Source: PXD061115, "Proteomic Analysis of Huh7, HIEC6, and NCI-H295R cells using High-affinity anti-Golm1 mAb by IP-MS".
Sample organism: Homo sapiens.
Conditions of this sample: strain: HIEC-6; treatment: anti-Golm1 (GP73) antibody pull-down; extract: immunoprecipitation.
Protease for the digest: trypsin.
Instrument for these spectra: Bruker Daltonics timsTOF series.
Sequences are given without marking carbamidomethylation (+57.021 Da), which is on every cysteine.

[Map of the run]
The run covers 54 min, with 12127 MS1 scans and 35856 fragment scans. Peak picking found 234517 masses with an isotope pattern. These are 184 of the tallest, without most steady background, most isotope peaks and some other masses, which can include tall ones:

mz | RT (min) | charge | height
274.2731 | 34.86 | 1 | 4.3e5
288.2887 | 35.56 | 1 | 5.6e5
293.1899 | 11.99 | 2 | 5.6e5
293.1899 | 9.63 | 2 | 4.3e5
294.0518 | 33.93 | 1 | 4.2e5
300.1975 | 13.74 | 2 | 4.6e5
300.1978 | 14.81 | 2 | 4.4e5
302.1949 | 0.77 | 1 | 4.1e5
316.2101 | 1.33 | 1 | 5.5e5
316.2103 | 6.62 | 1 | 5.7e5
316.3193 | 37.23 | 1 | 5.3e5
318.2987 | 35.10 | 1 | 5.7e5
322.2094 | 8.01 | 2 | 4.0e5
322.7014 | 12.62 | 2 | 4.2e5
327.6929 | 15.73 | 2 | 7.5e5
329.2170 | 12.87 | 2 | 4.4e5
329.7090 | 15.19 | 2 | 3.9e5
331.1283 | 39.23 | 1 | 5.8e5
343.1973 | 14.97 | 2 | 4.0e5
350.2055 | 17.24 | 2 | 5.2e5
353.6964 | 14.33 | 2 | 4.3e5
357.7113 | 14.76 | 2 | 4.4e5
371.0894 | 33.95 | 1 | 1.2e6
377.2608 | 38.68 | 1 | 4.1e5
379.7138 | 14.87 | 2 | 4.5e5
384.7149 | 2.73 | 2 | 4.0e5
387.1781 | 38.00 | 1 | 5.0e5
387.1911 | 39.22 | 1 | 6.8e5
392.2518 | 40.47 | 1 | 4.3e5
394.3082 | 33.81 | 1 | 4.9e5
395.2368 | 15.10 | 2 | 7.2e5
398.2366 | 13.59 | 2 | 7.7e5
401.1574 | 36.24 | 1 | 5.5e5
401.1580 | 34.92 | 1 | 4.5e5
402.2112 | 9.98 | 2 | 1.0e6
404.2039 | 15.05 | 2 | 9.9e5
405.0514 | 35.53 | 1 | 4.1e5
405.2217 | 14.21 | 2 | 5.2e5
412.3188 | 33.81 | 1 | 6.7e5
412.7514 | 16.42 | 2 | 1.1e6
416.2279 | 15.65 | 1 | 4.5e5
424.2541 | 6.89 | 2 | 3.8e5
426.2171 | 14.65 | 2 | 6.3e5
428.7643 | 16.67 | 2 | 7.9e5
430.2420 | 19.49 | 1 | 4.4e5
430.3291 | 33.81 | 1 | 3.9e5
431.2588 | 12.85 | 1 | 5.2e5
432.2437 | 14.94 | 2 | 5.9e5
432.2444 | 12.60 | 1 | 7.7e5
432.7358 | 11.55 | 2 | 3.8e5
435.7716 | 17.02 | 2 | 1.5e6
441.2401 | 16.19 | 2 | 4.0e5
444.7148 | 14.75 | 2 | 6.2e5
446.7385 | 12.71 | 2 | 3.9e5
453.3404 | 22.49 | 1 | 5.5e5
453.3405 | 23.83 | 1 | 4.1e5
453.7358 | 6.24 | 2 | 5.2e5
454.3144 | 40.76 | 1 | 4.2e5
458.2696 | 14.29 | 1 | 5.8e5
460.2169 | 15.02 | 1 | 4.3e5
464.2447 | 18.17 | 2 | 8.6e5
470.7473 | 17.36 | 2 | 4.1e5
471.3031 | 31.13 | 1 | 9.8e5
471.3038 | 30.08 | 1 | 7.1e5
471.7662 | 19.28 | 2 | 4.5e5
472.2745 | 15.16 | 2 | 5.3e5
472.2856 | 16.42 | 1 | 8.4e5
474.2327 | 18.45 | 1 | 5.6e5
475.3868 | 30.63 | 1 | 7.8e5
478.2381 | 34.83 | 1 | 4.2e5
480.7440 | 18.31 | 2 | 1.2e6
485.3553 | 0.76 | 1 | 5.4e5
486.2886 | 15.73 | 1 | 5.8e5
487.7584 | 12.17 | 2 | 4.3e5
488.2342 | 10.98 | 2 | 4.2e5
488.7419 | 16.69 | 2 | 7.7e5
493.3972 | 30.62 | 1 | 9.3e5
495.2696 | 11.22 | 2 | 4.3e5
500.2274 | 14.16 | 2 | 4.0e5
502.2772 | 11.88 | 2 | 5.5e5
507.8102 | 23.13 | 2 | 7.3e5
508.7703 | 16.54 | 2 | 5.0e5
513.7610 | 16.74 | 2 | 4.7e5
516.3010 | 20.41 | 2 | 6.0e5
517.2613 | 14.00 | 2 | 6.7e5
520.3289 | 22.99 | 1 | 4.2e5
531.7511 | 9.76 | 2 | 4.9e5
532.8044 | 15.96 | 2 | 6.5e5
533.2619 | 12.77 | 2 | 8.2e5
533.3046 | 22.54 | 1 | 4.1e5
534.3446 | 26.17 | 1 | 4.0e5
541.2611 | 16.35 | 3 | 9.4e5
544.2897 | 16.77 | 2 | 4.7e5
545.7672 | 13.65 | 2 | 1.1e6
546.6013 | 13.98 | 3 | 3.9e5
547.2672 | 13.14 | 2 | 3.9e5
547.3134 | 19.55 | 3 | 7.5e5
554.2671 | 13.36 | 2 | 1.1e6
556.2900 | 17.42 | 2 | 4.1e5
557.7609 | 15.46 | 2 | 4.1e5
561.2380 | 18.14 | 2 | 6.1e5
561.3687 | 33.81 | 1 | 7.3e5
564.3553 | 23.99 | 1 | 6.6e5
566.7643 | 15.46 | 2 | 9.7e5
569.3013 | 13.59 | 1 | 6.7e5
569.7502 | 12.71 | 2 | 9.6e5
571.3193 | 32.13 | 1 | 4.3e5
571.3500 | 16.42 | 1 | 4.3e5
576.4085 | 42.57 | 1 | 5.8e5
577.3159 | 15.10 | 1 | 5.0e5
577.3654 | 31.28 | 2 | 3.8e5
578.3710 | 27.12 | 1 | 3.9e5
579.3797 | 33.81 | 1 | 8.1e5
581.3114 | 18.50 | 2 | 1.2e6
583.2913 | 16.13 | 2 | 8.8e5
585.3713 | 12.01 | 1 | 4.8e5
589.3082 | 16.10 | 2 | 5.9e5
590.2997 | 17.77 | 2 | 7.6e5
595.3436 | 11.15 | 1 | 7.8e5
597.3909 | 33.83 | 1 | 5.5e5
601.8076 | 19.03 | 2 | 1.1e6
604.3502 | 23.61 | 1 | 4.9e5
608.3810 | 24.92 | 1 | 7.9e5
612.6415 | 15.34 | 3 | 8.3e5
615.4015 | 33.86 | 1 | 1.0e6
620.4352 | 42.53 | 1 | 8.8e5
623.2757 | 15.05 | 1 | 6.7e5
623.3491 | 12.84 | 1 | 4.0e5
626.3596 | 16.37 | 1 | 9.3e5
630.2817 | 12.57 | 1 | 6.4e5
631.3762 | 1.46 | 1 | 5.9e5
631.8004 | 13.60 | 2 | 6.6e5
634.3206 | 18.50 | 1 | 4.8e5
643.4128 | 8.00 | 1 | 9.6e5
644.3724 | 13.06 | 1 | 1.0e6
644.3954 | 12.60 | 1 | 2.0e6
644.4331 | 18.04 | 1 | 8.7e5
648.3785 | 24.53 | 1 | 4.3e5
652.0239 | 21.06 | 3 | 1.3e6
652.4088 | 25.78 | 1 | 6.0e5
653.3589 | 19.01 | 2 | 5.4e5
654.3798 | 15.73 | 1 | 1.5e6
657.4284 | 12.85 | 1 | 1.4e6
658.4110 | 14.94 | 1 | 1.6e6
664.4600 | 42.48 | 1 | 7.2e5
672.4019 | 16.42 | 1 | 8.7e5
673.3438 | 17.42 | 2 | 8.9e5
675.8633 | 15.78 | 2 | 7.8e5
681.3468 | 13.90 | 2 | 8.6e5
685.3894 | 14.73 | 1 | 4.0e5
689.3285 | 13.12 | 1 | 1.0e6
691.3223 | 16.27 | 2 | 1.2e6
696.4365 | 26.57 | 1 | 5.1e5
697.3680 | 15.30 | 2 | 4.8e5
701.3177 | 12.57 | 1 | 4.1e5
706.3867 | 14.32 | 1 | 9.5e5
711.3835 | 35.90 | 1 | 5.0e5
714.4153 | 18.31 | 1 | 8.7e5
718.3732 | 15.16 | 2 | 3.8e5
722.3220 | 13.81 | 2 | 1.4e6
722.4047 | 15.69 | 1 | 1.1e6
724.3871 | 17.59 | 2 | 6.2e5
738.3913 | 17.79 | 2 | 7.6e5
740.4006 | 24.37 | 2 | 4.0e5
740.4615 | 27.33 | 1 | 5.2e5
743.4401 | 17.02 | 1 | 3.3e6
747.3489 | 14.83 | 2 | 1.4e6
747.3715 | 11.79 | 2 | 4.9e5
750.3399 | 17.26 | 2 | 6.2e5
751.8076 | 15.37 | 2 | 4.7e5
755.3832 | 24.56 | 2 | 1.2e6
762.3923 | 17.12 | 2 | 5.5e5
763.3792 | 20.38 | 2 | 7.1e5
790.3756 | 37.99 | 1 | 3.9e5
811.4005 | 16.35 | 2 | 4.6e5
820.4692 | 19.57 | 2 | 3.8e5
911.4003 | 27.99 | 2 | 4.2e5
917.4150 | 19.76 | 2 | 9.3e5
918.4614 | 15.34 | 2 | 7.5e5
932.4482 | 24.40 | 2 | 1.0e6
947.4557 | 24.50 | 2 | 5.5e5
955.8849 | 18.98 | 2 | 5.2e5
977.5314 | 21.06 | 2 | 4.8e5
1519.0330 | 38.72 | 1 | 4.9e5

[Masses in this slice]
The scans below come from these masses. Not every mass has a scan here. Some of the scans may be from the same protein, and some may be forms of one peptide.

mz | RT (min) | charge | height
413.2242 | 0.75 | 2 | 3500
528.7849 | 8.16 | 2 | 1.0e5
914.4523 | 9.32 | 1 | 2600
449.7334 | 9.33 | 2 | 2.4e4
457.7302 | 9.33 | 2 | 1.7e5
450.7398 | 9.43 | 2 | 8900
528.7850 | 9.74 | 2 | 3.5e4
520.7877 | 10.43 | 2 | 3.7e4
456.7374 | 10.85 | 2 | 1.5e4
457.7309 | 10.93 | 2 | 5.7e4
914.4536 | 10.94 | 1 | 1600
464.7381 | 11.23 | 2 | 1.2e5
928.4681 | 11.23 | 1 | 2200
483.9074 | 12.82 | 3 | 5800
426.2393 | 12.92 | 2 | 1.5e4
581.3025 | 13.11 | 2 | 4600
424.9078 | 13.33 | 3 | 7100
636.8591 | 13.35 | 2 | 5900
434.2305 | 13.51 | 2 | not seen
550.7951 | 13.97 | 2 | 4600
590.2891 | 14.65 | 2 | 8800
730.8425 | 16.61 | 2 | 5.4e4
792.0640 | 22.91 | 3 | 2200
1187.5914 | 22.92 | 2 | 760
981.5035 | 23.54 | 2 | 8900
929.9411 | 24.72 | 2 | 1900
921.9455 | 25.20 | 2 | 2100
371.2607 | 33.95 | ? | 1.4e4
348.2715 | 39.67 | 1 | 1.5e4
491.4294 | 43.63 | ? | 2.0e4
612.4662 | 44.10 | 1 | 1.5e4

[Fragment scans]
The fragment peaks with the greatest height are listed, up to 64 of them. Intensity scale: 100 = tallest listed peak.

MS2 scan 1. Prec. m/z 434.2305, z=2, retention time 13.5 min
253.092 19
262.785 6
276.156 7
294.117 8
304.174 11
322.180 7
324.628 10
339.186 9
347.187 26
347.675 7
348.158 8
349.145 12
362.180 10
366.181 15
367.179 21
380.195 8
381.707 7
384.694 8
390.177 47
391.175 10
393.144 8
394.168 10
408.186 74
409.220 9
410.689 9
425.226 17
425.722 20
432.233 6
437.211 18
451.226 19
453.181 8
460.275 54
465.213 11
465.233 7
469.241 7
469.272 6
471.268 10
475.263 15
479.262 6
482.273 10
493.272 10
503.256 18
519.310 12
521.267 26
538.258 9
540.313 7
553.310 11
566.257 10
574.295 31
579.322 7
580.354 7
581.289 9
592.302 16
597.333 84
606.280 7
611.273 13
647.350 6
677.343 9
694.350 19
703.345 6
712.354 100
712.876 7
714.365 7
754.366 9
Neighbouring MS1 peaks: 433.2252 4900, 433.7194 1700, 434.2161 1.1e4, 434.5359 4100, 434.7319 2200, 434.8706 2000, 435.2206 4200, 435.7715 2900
Rank 1: [+42.0106]-LDHLAEK (fairly confident)
Interpreted peaks:
253.092	internal DH
276.156	y2
347.187	y3
347.675	y6-H2O 2+
380.195	a3
390.177	b3-H2O
408.186	b3
425.226	precursor-H2O 2+
425.722	precursor-NH3 2+
437.211	internal DHLA
451.226	internal HLAE
460.275	y4
493.272	a4
503.256	b4-H2O
521.267	b4
574.295	b5-H2O
579.322	y5-H2O
592.302	b5
597.333	y5
694.350	y6-H2O
703.345	b6-H2O
712.354	y6

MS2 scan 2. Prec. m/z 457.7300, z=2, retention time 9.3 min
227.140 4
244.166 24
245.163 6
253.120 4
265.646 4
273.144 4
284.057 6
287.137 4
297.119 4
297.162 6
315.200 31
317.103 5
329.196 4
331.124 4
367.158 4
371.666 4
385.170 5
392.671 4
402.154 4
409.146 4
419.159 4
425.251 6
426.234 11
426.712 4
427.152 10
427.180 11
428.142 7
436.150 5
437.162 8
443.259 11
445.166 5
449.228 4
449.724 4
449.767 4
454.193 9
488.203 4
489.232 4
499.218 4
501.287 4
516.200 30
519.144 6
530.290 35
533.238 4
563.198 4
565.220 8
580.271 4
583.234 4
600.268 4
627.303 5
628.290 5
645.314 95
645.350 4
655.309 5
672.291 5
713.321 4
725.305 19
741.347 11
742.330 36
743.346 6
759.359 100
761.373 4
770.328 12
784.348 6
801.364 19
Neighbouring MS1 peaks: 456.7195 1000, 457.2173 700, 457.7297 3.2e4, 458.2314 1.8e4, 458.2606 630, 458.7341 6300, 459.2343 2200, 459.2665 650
Rank 1: [+42.0106]-LNDSQAPK (fairly confident)
Interpreted peaks:
227.140	y2-NH3
244.166	y2
253.120	b2-NH3
265.646	y5 2+
315.200	y3
331.124	internal DSQ
367.158	b3-H2O
371.666	y7-NH3 2+
385.170	b3
425.251	y4-H2O
426.234	y4-NH3
443.259	y4
445.166	internal NDSQ
454.193	b4-H2O
530.290	y5
583.234	b5-NH3
600.268	b5
627.303	y6-H2O
628.290	y6-NH3
645.314	y6
741.347	y7-H2O
742.330	y7-NH3
759.359	y7

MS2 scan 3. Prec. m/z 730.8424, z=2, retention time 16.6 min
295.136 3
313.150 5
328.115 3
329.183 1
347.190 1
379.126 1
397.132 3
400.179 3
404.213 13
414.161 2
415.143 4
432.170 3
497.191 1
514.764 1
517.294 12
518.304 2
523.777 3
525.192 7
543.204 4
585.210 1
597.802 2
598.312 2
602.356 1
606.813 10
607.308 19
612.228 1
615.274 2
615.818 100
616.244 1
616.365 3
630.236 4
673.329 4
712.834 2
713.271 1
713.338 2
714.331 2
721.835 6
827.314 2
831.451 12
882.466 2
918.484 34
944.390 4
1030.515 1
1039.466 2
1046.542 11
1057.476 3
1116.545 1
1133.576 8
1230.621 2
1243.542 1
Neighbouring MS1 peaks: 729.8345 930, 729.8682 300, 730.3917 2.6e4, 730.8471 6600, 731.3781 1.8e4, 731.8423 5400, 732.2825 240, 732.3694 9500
Rank 1: DDPSQSTNVLGEAK (confident)
Interpreted peaks:
295.136	internal PSQ-H2O
313.150	internal PSQ
328.115	b3
329.183	y3-H2O
347.190	y3
397.132	b4-H2O
400.179	internal PSQS
404.213	y4
415.143	b4
514.764	y10-H2O 2+
517.294	y5
523.777	y10 2+
525.192	b5-H2O
543.204	b5
606.813	y12-H2O 2+
607.308	y12-NH3 2+
612.228	b6-H2O
615.274	internal PSQSTN
615.818	y12 2+
616.365	y6
630.236	b6
673.329	y13 2+
713.271	b7-H2O
721.835	precursor-H2O 2+
827.314	b8-H2O
831.451	y8
918.484	y9
944.390	b9
1039.466	b10-H2O
1046.542	y10
1057.476	b10
1116.545	y11-NH3
1133.576	y11
1230.621	y12
1243.542	b12

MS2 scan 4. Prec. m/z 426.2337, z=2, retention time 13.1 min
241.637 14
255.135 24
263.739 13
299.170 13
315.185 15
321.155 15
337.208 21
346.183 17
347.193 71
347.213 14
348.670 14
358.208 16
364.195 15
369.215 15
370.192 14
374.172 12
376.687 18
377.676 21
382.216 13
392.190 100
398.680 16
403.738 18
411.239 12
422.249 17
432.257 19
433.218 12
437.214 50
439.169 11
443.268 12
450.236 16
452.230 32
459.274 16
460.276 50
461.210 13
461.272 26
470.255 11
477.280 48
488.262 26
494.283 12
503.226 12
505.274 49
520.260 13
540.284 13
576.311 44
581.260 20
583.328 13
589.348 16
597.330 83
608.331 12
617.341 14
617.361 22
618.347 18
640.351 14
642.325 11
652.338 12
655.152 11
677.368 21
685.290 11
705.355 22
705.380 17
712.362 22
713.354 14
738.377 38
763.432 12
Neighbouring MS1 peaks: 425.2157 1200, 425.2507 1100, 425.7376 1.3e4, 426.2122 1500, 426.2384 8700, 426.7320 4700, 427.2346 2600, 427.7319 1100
Against scan 1, the neutral mass is about 15.99 Da lighter. Recurring here: that scan's y3, y4, y5 and y6. Moved by the same mass: scan 1's b3 to 392.190, b4 to 505.274, b5 to 576.311.
Rank 1: [+26.0157]-LDHLAEK (leaning)
Interpreted peaks:
255.135	b2
299.170	y5 2+
347.193	y3
364.195	a3
392.190	b3
437.214	internal DHLA
460.276	y4
477.280	a4
505.274	b4
576.311	b5
597.330	y5
705.355	b6
712.362	y6

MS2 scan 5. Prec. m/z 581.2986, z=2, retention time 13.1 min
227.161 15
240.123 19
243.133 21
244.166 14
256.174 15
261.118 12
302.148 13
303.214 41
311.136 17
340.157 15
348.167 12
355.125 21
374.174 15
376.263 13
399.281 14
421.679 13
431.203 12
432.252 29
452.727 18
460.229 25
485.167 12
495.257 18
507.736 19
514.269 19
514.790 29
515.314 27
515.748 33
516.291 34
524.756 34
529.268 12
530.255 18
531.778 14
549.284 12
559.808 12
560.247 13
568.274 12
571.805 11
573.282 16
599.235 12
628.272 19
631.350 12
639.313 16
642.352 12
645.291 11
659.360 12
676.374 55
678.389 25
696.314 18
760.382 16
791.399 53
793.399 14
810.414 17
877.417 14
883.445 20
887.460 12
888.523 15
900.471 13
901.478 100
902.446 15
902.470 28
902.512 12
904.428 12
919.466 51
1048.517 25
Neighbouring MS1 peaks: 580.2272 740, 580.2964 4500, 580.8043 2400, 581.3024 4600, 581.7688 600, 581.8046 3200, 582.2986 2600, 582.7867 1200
Rank 1: IEQDMLEKR (confident)
Interpreted peaks:
243.133	b2
303.214	y2
374.174	internal MLE
432.252	y3
460.229	y7 2+
515.748	y8-H2O 2+
524.756	y8 2+
659.360	y5-NH3
676.374	y5
791.399	y6
902.446	y7-NH3
919.466	y7
1048.517	y8

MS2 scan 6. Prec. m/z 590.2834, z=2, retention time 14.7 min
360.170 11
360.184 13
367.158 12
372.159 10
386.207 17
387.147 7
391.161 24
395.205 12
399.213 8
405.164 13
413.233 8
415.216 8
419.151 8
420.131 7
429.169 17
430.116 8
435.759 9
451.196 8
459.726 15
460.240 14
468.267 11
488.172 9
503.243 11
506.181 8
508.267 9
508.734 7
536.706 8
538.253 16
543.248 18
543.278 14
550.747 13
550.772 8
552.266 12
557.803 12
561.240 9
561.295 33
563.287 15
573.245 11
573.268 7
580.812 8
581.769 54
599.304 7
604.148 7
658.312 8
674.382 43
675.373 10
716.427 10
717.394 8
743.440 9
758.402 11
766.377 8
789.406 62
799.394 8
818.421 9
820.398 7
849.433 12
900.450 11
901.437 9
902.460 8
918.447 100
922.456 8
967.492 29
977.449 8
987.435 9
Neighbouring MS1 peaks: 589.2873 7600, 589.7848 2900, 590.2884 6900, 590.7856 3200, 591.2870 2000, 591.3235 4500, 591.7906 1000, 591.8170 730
Rank 1: NFEDLEKER (confident)
Interpreted peaks:
391.161	b3
395.205	y6 2+
459.726	y7 2+
488.172	b4-H2O
506.181	b4
543.278	y4-H2O
561.295	y4
581.769	precursor-NH3 2+
674.382	y5
789.406	y6
918.447	y7
987.435	b8-H2O

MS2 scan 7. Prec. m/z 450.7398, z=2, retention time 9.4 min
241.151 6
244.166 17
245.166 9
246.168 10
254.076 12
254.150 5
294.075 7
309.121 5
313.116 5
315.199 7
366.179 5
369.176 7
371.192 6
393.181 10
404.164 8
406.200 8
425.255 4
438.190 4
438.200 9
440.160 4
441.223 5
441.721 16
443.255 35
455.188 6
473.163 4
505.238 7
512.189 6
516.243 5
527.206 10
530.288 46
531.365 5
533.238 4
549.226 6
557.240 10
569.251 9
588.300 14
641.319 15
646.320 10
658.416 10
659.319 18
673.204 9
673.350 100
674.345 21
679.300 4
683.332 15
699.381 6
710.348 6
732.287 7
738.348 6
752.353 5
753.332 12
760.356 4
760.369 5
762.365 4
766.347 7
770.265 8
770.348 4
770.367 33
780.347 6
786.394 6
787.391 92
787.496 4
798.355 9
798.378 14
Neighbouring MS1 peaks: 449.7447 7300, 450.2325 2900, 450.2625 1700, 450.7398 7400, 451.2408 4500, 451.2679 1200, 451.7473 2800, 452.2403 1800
Rank 1: LNE[+14.0157]SQAPK (fairly confident)
Interpreted peaks:
244.166	y2
315.199	y3
371.192	b3
443.255	y4
530.288	y5
569.251	b5-NH3
673.350	y6
770.367	y7-NH3
787.391	y7

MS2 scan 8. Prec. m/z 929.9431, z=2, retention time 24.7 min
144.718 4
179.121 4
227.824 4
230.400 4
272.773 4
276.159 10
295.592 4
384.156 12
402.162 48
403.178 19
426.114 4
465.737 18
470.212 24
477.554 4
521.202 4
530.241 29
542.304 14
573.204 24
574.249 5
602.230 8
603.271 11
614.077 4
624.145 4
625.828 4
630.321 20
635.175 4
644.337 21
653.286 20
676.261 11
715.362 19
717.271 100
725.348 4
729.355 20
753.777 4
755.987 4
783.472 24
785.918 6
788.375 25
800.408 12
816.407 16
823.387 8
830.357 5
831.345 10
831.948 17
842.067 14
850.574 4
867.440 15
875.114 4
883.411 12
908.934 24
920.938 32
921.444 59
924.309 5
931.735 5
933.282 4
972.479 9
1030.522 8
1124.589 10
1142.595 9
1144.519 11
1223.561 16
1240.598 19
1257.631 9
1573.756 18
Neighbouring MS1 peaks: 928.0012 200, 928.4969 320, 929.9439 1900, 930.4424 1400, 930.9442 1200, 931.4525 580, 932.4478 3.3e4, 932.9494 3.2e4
Rank 1: [+26.0157]-M[+15.9949]LDAEDIVNTARPDEK (fairly confident)
Interpreted peaks:
276.159	y2
384.156	b3-H2O
402.162	b3
465.737	y8 2+
470.212	y4-H2O
644.337	y5
715.362	y6
717.271	b6
729.355	y13 2+
816.407	y7
830.357	b7
920.938	precursor-H2O 2+
921.444	precursor-NH3 2+
1124.589	y10-H2O
1142.595	y10
1144.519	b10
1240.598	y11-NH3
1257.631	y11

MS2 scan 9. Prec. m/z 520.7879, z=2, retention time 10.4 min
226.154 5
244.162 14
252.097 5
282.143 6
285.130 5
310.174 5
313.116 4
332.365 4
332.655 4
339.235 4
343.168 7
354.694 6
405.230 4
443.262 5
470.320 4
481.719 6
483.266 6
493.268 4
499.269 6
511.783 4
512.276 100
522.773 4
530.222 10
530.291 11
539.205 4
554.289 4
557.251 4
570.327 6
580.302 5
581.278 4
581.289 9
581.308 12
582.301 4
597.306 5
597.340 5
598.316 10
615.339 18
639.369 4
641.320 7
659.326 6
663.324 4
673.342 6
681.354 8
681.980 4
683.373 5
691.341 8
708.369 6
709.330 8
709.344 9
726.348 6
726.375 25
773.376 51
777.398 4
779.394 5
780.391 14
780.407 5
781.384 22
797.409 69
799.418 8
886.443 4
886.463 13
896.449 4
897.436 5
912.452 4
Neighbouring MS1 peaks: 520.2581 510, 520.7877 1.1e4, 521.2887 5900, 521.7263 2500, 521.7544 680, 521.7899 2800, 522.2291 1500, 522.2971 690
Against scan 7, this peptide measures about 140.10 Da heavier. Recurring here: scan 7's y2, y4 and y5.
Rank 1: [+26.0157]-KLNESQAPK (fairly confident)
Interpreted peaks:
226.154	y2-H2O
244.162	y2
443.262	y4
493.268	b4-H2O
511.783	precursor-H2O 2+
512.276	precursor-NH3 2+
530.291	y5
580.302	b5-H2O
581.289	b5-NH3
598.316	b5
641.320	y6-H2O
659.326	y6
708.369	b6-H2O
709.344	b6-NH3
726.375	b6
773.376	y7
779.394	b7-H2O
780.391	b7-NH3
797.409	b7
886.463	y8

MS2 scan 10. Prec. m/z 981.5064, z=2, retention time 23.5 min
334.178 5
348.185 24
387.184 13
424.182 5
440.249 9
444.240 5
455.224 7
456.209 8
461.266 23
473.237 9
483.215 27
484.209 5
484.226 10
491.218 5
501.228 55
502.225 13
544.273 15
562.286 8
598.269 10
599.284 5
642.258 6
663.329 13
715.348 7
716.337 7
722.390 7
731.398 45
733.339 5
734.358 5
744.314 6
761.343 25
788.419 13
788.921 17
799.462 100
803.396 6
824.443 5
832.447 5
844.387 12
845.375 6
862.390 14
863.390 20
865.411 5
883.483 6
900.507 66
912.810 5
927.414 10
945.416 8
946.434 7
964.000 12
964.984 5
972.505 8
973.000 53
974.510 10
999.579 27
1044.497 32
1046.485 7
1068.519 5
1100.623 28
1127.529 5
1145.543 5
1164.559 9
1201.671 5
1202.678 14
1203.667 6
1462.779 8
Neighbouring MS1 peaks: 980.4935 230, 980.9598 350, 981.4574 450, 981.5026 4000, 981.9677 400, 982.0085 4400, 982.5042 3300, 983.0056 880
Rank 1: [+42.0106]-LSGSNPYTTVTPQIINSK (fairly confident)
Interpreted peaks:
348.185	y3
387.184	b4
440.249	internal TPQI
444.240	y4-NH3
461.266	y4
483.215	b5-H2O
501.228	b5
562.286	internal PYTTV
663.329	internal PYTTVT
722.390	y13-H2O 2+
731.398	y13 2+
744.314	b7-NH3
761.343	b7
788.419	y14 2+
788.921	y14 2+ 13C
799.462	y7
844.387	b8-H2O
862.390	b8
883.483	y8-NH3
900.507	y8
945.416	b9-H2O
972.505	precursor-H2O 2+
973.000	precursor-NH3 2+
999.579	y9
1044.497	b10-H2O
1100.623	y10
1145.543	b11-H2O
1201.671	y11

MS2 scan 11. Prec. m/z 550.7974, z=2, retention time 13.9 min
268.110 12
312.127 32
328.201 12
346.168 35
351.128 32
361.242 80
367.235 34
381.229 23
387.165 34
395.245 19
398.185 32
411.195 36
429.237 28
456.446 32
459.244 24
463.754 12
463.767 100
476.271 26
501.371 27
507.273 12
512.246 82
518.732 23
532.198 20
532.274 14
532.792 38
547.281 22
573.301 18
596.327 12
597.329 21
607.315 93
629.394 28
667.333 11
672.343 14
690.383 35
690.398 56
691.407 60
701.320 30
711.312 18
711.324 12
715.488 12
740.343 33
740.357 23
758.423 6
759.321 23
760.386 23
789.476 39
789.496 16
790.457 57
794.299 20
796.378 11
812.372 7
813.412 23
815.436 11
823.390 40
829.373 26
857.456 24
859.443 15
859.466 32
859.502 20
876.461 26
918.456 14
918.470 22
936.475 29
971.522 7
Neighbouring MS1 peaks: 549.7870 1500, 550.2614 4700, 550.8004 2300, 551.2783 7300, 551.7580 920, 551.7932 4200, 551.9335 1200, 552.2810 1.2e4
Rank 1: SSHVTIDTLK (confident)
Interpreted peaks:
312.127	b3
361.242	y3
395.245	y7 2+
411.195	b4
459.244	y4-NH3
463.767	y8 2+
476.271	y4
512.246	b5
607.315	b6-H2O
690.398	y6
740.357	b7
789.476	y7
823.390	b8-H2O
936.475	b9-H2O

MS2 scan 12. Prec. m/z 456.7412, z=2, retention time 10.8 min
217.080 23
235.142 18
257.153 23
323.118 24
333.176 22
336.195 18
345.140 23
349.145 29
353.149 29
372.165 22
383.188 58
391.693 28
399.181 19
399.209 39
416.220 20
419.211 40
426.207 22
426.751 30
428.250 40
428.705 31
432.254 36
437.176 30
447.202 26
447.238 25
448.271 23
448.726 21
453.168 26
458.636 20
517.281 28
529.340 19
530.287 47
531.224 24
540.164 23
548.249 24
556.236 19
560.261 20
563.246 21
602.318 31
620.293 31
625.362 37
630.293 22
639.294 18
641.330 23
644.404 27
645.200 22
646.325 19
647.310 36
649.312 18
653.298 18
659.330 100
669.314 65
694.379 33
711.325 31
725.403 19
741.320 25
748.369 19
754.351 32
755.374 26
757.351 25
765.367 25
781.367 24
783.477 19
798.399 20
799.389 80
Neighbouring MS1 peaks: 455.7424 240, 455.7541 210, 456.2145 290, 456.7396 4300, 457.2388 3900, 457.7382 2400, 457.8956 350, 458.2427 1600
Rank 1: unknown

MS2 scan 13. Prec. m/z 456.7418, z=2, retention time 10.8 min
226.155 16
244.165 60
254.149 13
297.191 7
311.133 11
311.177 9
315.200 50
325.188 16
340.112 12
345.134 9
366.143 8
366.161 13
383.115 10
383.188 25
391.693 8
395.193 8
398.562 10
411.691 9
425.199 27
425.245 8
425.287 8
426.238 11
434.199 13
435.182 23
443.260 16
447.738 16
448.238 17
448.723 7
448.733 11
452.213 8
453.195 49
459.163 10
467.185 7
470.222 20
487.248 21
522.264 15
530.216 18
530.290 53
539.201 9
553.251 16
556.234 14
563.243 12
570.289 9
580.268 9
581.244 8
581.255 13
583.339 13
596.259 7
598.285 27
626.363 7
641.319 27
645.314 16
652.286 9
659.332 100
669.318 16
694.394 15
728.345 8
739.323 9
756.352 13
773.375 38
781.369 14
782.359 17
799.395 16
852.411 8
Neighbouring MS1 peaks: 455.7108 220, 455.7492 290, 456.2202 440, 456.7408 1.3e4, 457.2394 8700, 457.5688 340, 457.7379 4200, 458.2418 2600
Compared with scan 9, this peptide measures about 128.09 Da lighter. Shared peaks include that scan's y2, y4, y5, y6 and y7. Moved by the same mass: scan 9's b5 to 470.222 (b4 here), b6 to 598.285 (b5 here), b7 to 669.318 (b6 here).
Rank 1: [+26.0157]-LNESQAPK (fairly confident)
Interpreted peaks:
226.155	a2
244.165	y2
254.149	b2
297.191	y3-H2O
315.200	y3
366.161	b3-NH3
383.188	b3
425.245	y4-H2O
443.260	y4
447.738	precursor-H2O 2+
448.238	precursor-H2O 2+ 13C
452.213	b4-H2O
453.195	b4-NH3
470.222	b4
530.290	y5
570.289	a5
580.268	b5-H2O
581.255	b5-NH3
598.285	b5
641.319	y6-H2O
652.286	b6-NH3
659.332	y6
669.318	b6
756.352	y7-NH3
773.375	y7

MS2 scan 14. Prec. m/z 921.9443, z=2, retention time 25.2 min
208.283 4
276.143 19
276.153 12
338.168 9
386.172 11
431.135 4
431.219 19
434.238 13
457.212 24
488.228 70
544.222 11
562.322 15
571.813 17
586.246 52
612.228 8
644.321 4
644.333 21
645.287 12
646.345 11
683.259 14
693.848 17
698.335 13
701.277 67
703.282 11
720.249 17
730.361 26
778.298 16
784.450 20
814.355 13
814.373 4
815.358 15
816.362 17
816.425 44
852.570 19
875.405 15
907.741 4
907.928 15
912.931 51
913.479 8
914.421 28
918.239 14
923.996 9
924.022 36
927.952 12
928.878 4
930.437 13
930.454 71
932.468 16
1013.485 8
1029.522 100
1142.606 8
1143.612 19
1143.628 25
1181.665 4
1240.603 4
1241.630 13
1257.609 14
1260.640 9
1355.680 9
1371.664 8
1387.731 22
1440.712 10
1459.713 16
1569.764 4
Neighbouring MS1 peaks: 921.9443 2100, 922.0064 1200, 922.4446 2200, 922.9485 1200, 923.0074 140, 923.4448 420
Against scan 8, this peptide measures about 16.00 Da lighter. Recurring here: that scan's y2, y5, y7 and y10. Shifted by that mass: that scan's b3 to 386.172, b6 to 701.277, b7 to 814.373.
Rank 1: [+26.0157]-MLDAEDIVNTARPDEK (fairly confident)
Interpreted peaks:
276.153	y2
386.172	b3
431.135	internal DAED
457.212	b4
488.228	y4
571.813	y10 2+
586.246	b5
644.333	y5
683.259	b6-H2O
693.848	y12 2+
698.335	y6-NH3
701.277	b6
814.373	b7
816.425	y7
912.931	precursor-H2O 2+
930.454	y8
1029.522	y9
1142.606	y10
1240.603	y11-NH3
1355.680	b12
1440.712	y13-NH3

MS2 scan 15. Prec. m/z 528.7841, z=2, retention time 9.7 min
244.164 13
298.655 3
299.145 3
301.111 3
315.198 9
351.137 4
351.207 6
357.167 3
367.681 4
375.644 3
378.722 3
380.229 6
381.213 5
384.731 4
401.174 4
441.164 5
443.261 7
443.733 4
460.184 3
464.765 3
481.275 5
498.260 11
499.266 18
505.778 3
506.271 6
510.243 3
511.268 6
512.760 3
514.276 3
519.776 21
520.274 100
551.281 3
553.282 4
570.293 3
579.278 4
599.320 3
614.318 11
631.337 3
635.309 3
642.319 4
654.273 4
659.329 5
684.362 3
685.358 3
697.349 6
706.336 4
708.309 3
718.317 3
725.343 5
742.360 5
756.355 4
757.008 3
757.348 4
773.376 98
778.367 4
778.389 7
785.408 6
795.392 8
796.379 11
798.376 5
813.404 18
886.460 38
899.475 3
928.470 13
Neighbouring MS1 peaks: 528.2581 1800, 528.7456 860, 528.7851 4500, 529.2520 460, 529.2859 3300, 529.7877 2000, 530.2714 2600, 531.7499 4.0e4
Against scan 9, this peptide measures about 15.99 Da heavier. Recurring here: scan 9's y2, y4, y6, y7 and y8. Shifted by that mass: that scan's b5 to 614.318, b6 to 742.360, b7 to 813.404.
Rank 1: [+42.0106]-KLNESQAPK (fairly confident)
Interpreted peaks:
244.164	y2
298.655	b5-H2O 2+
299.145	b5-NH3 2+
315.198	y3
380.229	b3-H2O
381.213	b3-NH3
443.261	y4
443.733	y8 2+
510.243	b4-NH3
519.776	precursor-H2O 2+
520.274	precursor-NH3 2+
614.318	b5
642.319	y6-NH3
659.329	y6
725.343	b6-NH3
742.360	b6
756.355	y7-NH3
773.376	y7
785.408	a7
795.392	b7-H2O
796.379	b7-NH3
813.404	b7
886.460	y8

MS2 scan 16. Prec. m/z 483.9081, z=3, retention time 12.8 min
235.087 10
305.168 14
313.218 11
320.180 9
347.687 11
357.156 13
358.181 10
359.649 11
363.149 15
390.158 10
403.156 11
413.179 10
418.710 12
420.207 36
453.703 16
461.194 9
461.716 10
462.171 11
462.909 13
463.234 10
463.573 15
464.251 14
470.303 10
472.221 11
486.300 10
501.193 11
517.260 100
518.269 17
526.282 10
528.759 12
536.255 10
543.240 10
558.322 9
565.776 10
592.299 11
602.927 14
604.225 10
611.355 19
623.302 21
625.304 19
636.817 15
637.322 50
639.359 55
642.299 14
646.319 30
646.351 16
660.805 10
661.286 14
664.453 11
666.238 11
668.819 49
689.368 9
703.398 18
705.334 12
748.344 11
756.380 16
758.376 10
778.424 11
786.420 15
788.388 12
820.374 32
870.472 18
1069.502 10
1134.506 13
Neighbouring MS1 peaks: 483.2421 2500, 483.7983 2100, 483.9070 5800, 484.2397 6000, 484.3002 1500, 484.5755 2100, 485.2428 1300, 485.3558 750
Rank 1: LSNRPAFM[+15.9949]PSEGK (leaning); ISNRPAFM[+15.9949]PSEGK (doubtful)
Mass alone cannot separate the I and L versions.
Interpreted peaks under the best match:
320.180	b6 2+
358.181	internal SNR
420.207	y4
517.260	y5
625.304	y11 2+
636.817	y12-CH4SO 2+
639.359	b6
668.819	y12 2+
786.420	b7

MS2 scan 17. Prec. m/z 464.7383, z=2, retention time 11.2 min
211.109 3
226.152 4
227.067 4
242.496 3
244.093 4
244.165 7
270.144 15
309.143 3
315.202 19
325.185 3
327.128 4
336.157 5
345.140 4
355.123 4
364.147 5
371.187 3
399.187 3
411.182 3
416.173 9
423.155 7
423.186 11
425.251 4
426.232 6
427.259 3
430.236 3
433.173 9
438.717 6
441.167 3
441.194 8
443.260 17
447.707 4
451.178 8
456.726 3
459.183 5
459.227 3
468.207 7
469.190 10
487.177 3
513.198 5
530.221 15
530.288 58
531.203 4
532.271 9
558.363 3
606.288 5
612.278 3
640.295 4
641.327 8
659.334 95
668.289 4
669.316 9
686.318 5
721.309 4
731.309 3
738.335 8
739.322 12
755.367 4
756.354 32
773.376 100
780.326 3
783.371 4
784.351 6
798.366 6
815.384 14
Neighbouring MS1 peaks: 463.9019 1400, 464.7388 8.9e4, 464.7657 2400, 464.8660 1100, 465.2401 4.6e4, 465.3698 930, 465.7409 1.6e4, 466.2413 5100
Compared with scan 15, this peptide measures about 128.09 Da lighter. Shared peaks include scan 15's y2, y3, y4, y6 and y7.
Rank 1: [+42.0106]-LNESQAPK (fairly confident)
Interpreted peaks:
244.093	internal NE
244.165	y2
270.144	b2
315.202	y3
327.128	internal ESQ-H2O
345.140	internal ESQ
371.187	a3
399.187	b3
416.173	internal ESQA
425.251	y4-H2O
426.232	y4-NH3
443.260	y4
459.183	internal NESQ
468.207	b4-H2O
469.190	b4-NH3
530.288	y5
641.327	y6-H2O
659.334	y6
668.289	b6-NH3
755.367	y7-H2O
756.354	y7-NH3
773.376	y7

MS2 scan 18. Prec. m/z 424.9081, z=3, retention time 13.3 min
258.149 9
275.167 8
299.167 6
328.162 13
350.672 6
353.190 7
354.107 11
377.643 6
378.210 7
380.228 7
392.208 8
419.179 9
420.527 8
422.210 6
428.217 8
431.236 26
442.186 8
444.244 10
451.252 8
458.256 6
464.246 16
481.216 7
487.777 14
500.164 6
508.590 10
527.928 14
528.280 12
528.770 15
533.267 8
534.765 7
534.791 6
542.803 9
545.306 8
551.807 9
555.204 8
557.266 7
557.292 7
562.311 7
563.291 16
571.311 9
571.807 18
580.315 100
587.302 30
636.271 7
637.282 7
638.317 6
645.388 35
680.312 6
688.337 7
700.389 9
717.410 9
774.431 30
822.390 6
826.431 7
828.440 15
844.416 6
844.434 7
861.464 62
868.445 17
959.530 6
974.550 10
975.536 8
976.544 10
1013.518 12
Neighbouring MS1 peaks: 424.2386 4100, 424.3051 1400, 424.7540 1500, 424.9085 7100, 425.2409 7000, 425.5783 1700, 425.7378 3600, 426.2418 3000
Rank 1: IGQLSEKEIQK (confident)
Interpreted peaks:
275.167	y2
299.167	b3
431.236	y7 2+
458.256	internal LSEK
487.777	y8 2+
542.803	y9-H2O 2+
551.807	y9 2+
571.311	y10-H2O 2+
571.807	y10-NH3 2+
580.315	y10 2+
645.388	y5
774.431	y6
844.434	y7-NH3
861.464	y7
868.445	b8-NH3
974.550	y8

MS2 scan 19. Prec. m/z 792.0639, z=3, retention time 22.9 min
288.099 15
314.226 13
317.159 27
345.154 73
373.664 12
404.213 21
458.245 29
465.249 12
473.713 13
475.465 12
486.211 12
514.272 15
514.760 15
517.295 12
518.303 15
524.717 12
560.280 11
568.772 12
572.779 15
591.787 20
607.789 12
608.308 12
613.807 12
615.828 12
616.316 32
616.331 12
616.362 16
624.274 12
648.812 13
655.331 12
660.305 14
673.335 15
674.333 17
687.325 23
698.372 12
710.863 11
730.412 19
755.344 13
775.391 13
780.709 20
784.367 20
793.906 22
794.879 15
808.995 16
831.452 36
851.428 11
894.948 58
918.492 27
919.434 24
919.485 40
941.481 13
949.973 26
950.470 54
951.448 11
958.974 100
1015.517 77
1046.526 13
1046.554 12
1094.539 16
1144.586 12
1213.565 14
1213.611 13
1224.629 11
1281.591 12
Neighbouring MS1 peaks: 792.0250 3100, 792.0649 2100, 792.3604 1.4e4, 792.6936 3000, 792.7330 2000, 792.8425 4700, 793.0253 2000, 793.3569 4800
Compared with scan 3, the neutral mass is about 913.50 Da heavier. The peaks in common include scan 3's y4, y5, y6, y8, y9, y10 and y12 2+.
Rank 1: [+26.0157]-NGFIQSLKDDPSQSTNVLGEAK (fairly confident)
Interpreted peaks:
317.159	a3
345.154	b3
404.213	y4
458.245	b4
514.760	y10-H2O 2+
517.295	y5
572.779	b10 2+
615.828	y12 2+
616.331	y12 2+ 13C
616.362	y6
655.331	b6-H2O
673.335	b6
730.412	y7
794.879	y15 2+
831.452	y8
851.428	y16 2+
894.948	y17 2+
918.492	y9
949.973	y18-H2O 2+
950.470	y18-NH3 2+
958.974	y18 2+
1015.517	y19 2+
1046.554	y10
1144.586	b10
1213.611	y12-NH3

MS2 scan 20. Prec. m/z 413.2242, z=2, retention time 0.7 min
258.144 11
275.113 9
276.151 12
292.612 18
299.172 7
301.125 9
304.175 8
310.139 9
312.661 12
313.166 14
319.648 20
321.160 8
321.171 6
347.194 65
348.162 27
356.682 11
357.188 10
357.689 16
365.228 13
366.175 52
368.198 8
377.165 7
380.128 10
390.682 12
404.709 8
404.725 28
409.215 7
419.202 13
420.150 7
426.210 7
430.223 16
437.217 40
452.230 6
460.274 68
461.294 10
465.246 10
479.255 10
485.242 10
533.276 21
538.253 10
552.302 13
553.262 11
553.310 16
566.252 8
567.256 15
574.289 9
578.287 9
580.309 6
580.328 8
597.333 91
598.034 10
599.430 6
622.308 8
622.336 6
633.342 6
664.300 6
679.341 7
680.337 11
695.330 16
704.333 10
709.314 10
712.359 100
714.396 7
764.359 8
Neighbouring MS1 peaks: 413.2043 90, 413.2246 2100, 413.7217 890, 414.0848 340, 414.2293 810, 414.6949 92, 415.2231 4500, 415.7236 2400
Relative to scan 1, the neutral mass is about 42.01 Da lighter. Recurring here: that scan's y2, y3, y4, y5 and y6. Shifted by that mass: that scan's b3 to 366.175, b4 to 479.255.
Rank 1: LDHLAEK (confident)
Interpreted peaks:
258.144	y2-H2O
276.151	y2
299.172	y5 2+
347.194	y3
348.162	b3-H2O
356.682	y6 2+
366.175	b3
404.709	precursor-NH3 2+
460.274	y4
479.255	b4
580.309	y5-NH3
597.333	y5
679.341	b6
695.330	y6-NH3
712.359	y6

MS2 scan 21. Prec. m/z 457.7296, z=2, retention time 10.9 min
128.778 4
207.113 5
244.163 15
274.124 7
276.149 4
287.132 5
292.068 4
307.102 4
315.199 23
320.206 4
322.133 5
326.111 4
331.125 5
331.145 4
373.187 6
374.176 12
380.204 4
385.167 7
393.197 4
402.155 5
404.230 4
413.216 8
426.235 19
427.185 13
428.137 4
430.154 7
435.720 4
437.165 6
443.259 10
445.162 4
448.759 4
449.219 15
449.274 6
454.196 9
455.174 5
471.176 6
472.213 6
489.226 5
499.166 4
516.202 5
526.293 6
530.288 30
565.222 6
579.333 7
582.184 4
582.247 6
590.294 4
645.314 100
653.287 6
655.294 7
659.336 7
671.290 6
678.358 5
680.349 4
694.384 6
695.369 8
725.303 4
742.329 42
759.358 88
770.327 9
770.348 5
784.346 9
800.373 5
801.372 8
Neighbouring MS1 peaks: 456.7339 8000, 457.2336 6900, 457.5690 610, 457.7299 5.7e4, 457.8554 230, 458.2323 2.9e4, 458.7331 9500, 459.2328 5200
The same precursor as scan 2, but 2 min later. Recurring here: that scan's b3, y2, y3, y4, y5, y6 and y7.
Rank 1: [+42.0106]-LNDSQAPK (fairly confident)
Interpreted peaks:
244.163	y2
287.132	internal SQA
315.199	y3
385.167	b3
402.155	internal DSQA
426.235	y4-NH3
443.259	y4
445.162	internal NDSQ
449.219	precursor-NH3 2+
454.196	b4-H2O
455.174	b4-NH3
530.288	y5
582.247	b5-H2O
645.314	y6
653.287	b6-H2O
671.290	b6
742.329	y7-NH3
759.358	y7

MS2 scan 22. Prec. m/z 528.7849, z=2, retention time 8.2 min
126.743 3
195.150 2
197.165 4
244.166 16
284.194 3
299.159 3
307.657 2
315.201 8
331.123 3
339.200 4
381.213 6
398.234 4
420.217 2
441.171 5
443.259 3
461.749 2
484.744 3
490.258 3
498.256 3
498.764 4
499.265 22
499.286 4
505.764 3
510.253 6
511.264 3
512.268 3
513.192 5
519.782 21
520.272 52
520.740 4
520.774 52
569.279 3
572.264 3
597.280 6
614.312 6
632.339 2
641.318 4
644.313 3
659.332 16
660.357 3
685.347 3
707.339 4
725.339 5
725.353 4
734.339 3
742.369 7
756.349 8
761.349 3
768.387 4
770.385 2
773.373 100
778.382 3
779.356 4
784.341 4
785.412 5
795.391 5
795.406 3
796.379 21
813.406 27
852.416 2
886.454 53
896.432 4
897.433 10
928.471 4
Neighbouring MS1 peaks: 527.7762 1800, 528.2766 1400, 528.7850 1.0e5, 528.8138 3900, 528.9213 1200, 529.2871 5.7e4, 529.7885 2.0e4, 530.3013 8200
Same precursor as scan 15, but 2 min earlier. The peaks in common include scan 15's b6, b7, y2, y3, y4, y6, y7 and y8.
Rank 1: [+42.0106]-KLNESQAPK (fairly confident)
Interpreted peaks:
244.166	y2
284.194	b2
307.657	b5 2+
315.201	y3
331.123	internal NES
381.213	b3-NH3
398.234	b3
443.259	y4
510.253	b4-NH3
519.782	precursor-H2O 2+
520.272	precursor-NH3 2+
520.774	precursor-NH3 2+ 13C
597.280	b5-NH3
614.312	b5
641.318	y6-H2O
659.332	y6
725.339	b6-NH3
742.369	b6
756.349	y7-NH3
773.373	y7
785.412	a7
795.391	b7-H2O
796.379	b7-NH3
813.406	b7
886.454	y8

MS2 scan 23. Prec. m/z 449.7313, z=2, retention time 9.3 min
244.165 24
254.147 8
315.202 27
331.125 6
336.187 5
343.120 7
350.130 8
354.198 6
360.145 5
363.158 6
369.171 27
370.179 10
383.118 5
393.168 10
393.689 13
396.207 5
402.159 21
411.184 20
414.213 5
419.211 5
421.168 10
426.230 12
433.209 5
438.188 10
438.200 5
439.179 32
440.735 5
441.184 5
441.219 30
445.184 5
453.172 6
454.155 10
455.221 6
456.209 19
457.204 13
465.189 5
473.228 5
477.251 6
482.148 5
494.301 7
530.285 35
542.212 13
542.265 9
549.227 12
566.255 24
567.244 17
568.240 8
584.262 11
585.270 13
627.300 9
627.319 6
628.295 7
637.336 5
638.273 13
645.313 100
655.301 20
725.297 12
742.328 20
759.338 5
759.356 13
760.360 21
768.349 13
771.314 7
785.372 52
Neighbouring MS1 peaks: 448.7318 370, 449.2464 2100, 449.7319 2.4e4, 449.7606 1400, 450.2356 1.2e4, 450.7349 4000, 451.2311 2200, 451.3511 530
Compared with scan 21, this peptide measures about 16.00 Da lighter. The peaks in common include that scan's y2, y3, y5, y6 and y7. Moved by the same mass: scan 21's b3 to 369.171, b6 to 655.301.
Rank 1: [+26.0157]-LNDSQAPK (leaning)
Interpreted peaks:
244.165	y2
254.147	b2
315.202	y3
369.171	b3
402.159	internal DSQA
426.230	y4-NH3
438.200	b4-H2O
439.179	b4-NH3
440.735	precursor-H2O 2+
441.219	precursor-NH3 2+
456.209	b4
530.285	y5
566.255	b5-H2O
567.244	b5-NH3
584.262	b5
627.300	a6
627.319	y6-H2O
628.295	y6-NH3
638.273	b6-NH3
645.313	y6
655.301	b6
742.328	y7-NH3
759.356	y7

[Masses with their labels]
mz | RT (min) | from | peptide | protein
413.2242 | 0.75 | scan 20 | LDHLAEK | ACTN4 (or a close relative)
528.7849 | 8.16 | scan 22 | [+42.0106]-KLNESQAPK | spa of Staphylococcus aureus, a contaminant
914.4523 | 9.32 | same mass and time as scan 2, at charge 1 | [+42.0106]-LNDSQAPK | spa of Staphylococcus aureus, a contaminant
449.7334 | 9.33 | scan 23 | [+26.0157]-LNDSQAPK (uncertain) | spa of Staphylococcus aureus, a contaminant, if the peptide is right
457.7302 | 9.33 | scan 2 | [+42.0106]-LNDSQAPK | spa of Staphylococcus aureus, a contaminant
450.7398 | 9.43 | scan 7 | LNE[+14.0157]SQAPK | spa of Staphylococcus aureus, a contaminant
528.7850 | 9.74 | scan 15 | [+42.0106]-KLNESQAPK | spa of Staphylococcus aureus, a contaminant
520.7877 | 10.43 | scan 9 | [+26.0157]-KLNESQAPK | spa of Staphylococcus aureus, a contaminant
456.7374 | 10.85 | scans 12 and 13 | [+26.0157]-LNESQAPK | spa of Staphylococcus aureus, a contaminant
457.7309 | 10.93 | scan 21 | [+42.0106]-LNDSQAPK | spa of Staphylococcus aureus, a contaminant
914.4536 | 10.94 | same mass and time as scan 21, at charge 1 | [+42.0106]-LNDSQAPK | spa of Staphylococcus aureus, a contaminant
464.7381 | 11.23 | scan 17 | [+42.0106]-LNESQAPK | spa of Staphylococcus aureus, a contaminant
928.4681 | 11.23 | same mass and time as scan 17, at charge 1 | [+42.0106]-LNESQAPK | spa of Staphylococcus aureus, a contaminant
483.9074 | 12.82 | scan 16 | LSNRPAFM[+15.9949]PSEGK (I or L uncertain) | ACTN4 (or a close relative)
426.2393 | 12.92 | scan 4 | [+26.0157]-LDHLAEK (uncertain) | ACTN4 (or a close relative), if the peptide is right
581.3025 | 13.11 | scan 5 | IEQDMLEKR | NEXN
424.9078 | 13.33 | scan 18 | IGQLSEKEIQK | NEXN
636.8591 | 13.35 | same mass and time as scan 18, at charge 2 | IGQLSEKEIQK | NEXN
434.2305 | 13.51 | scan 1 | [+42.0106]-LDHLAEK | ACTN4 (or a close relative)
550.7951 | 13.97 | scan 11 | SSHVTIDTLK | MELTF
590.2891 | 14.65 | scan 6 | NFEDLEKER | NEXN
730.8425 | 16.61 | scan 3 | DDPSQSTNVLGEAK | spa of Staphylococcus aureus, a contaminant
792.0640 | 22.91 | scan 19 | [+26.0157]-NGFIQSLKDDPSQSTNVLGEAK | spa of Staphylococcus aureus, a contaminant
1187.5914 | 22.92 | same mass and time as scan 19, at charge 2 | [+26.0157]-NGFIQSLKDDPSQSTNVLGEAK | spa of Staphylococcus aureus, a contaminant
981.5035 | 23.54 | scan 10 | [+42.0106]-LSGSNPYTTVTPQIINSK | ACTN4
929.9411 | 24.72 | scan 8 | [+26.0157]-M[+15.9949]LDAEDIVNTARPDEK | ACTN4
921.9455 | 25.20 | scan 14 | [+26.0157]-MLDAEDIVNTARPDEK | ACTN4
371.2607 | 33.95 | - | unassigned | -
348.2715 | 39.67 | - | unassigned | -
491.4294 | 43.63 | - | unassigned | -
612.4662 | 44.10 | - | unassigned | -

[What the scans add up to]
- Scans 1, 8, 10, 14, 16 and 20: 4 peptides of Alpha-actinin-4 (ACTN4, O43707). These scans cover residues 240-255, 366-378, 411-417 and 605-622 of its 911 residues. 2 of the peptides could also come from a close relative. Scan 4 may belong here too.
- Scans 2, 3, 7, 9, 13, 15, 17, 19, 21 and 22: 5 peptides of Immunoglobulin G-binding protein A (spa, P38507, Staphylococcus aureus), a common contaminant. These scans cover residues 85-92 and 123-153 of its 508 residues. Scan 23 may belong here too.
- Scans 5, 6 and 18: 3 peptides of Nexilin (NEXN, Q0ZGT2). These scans cover residues 129-137, 188-196 and 455-465 of its 675 residues.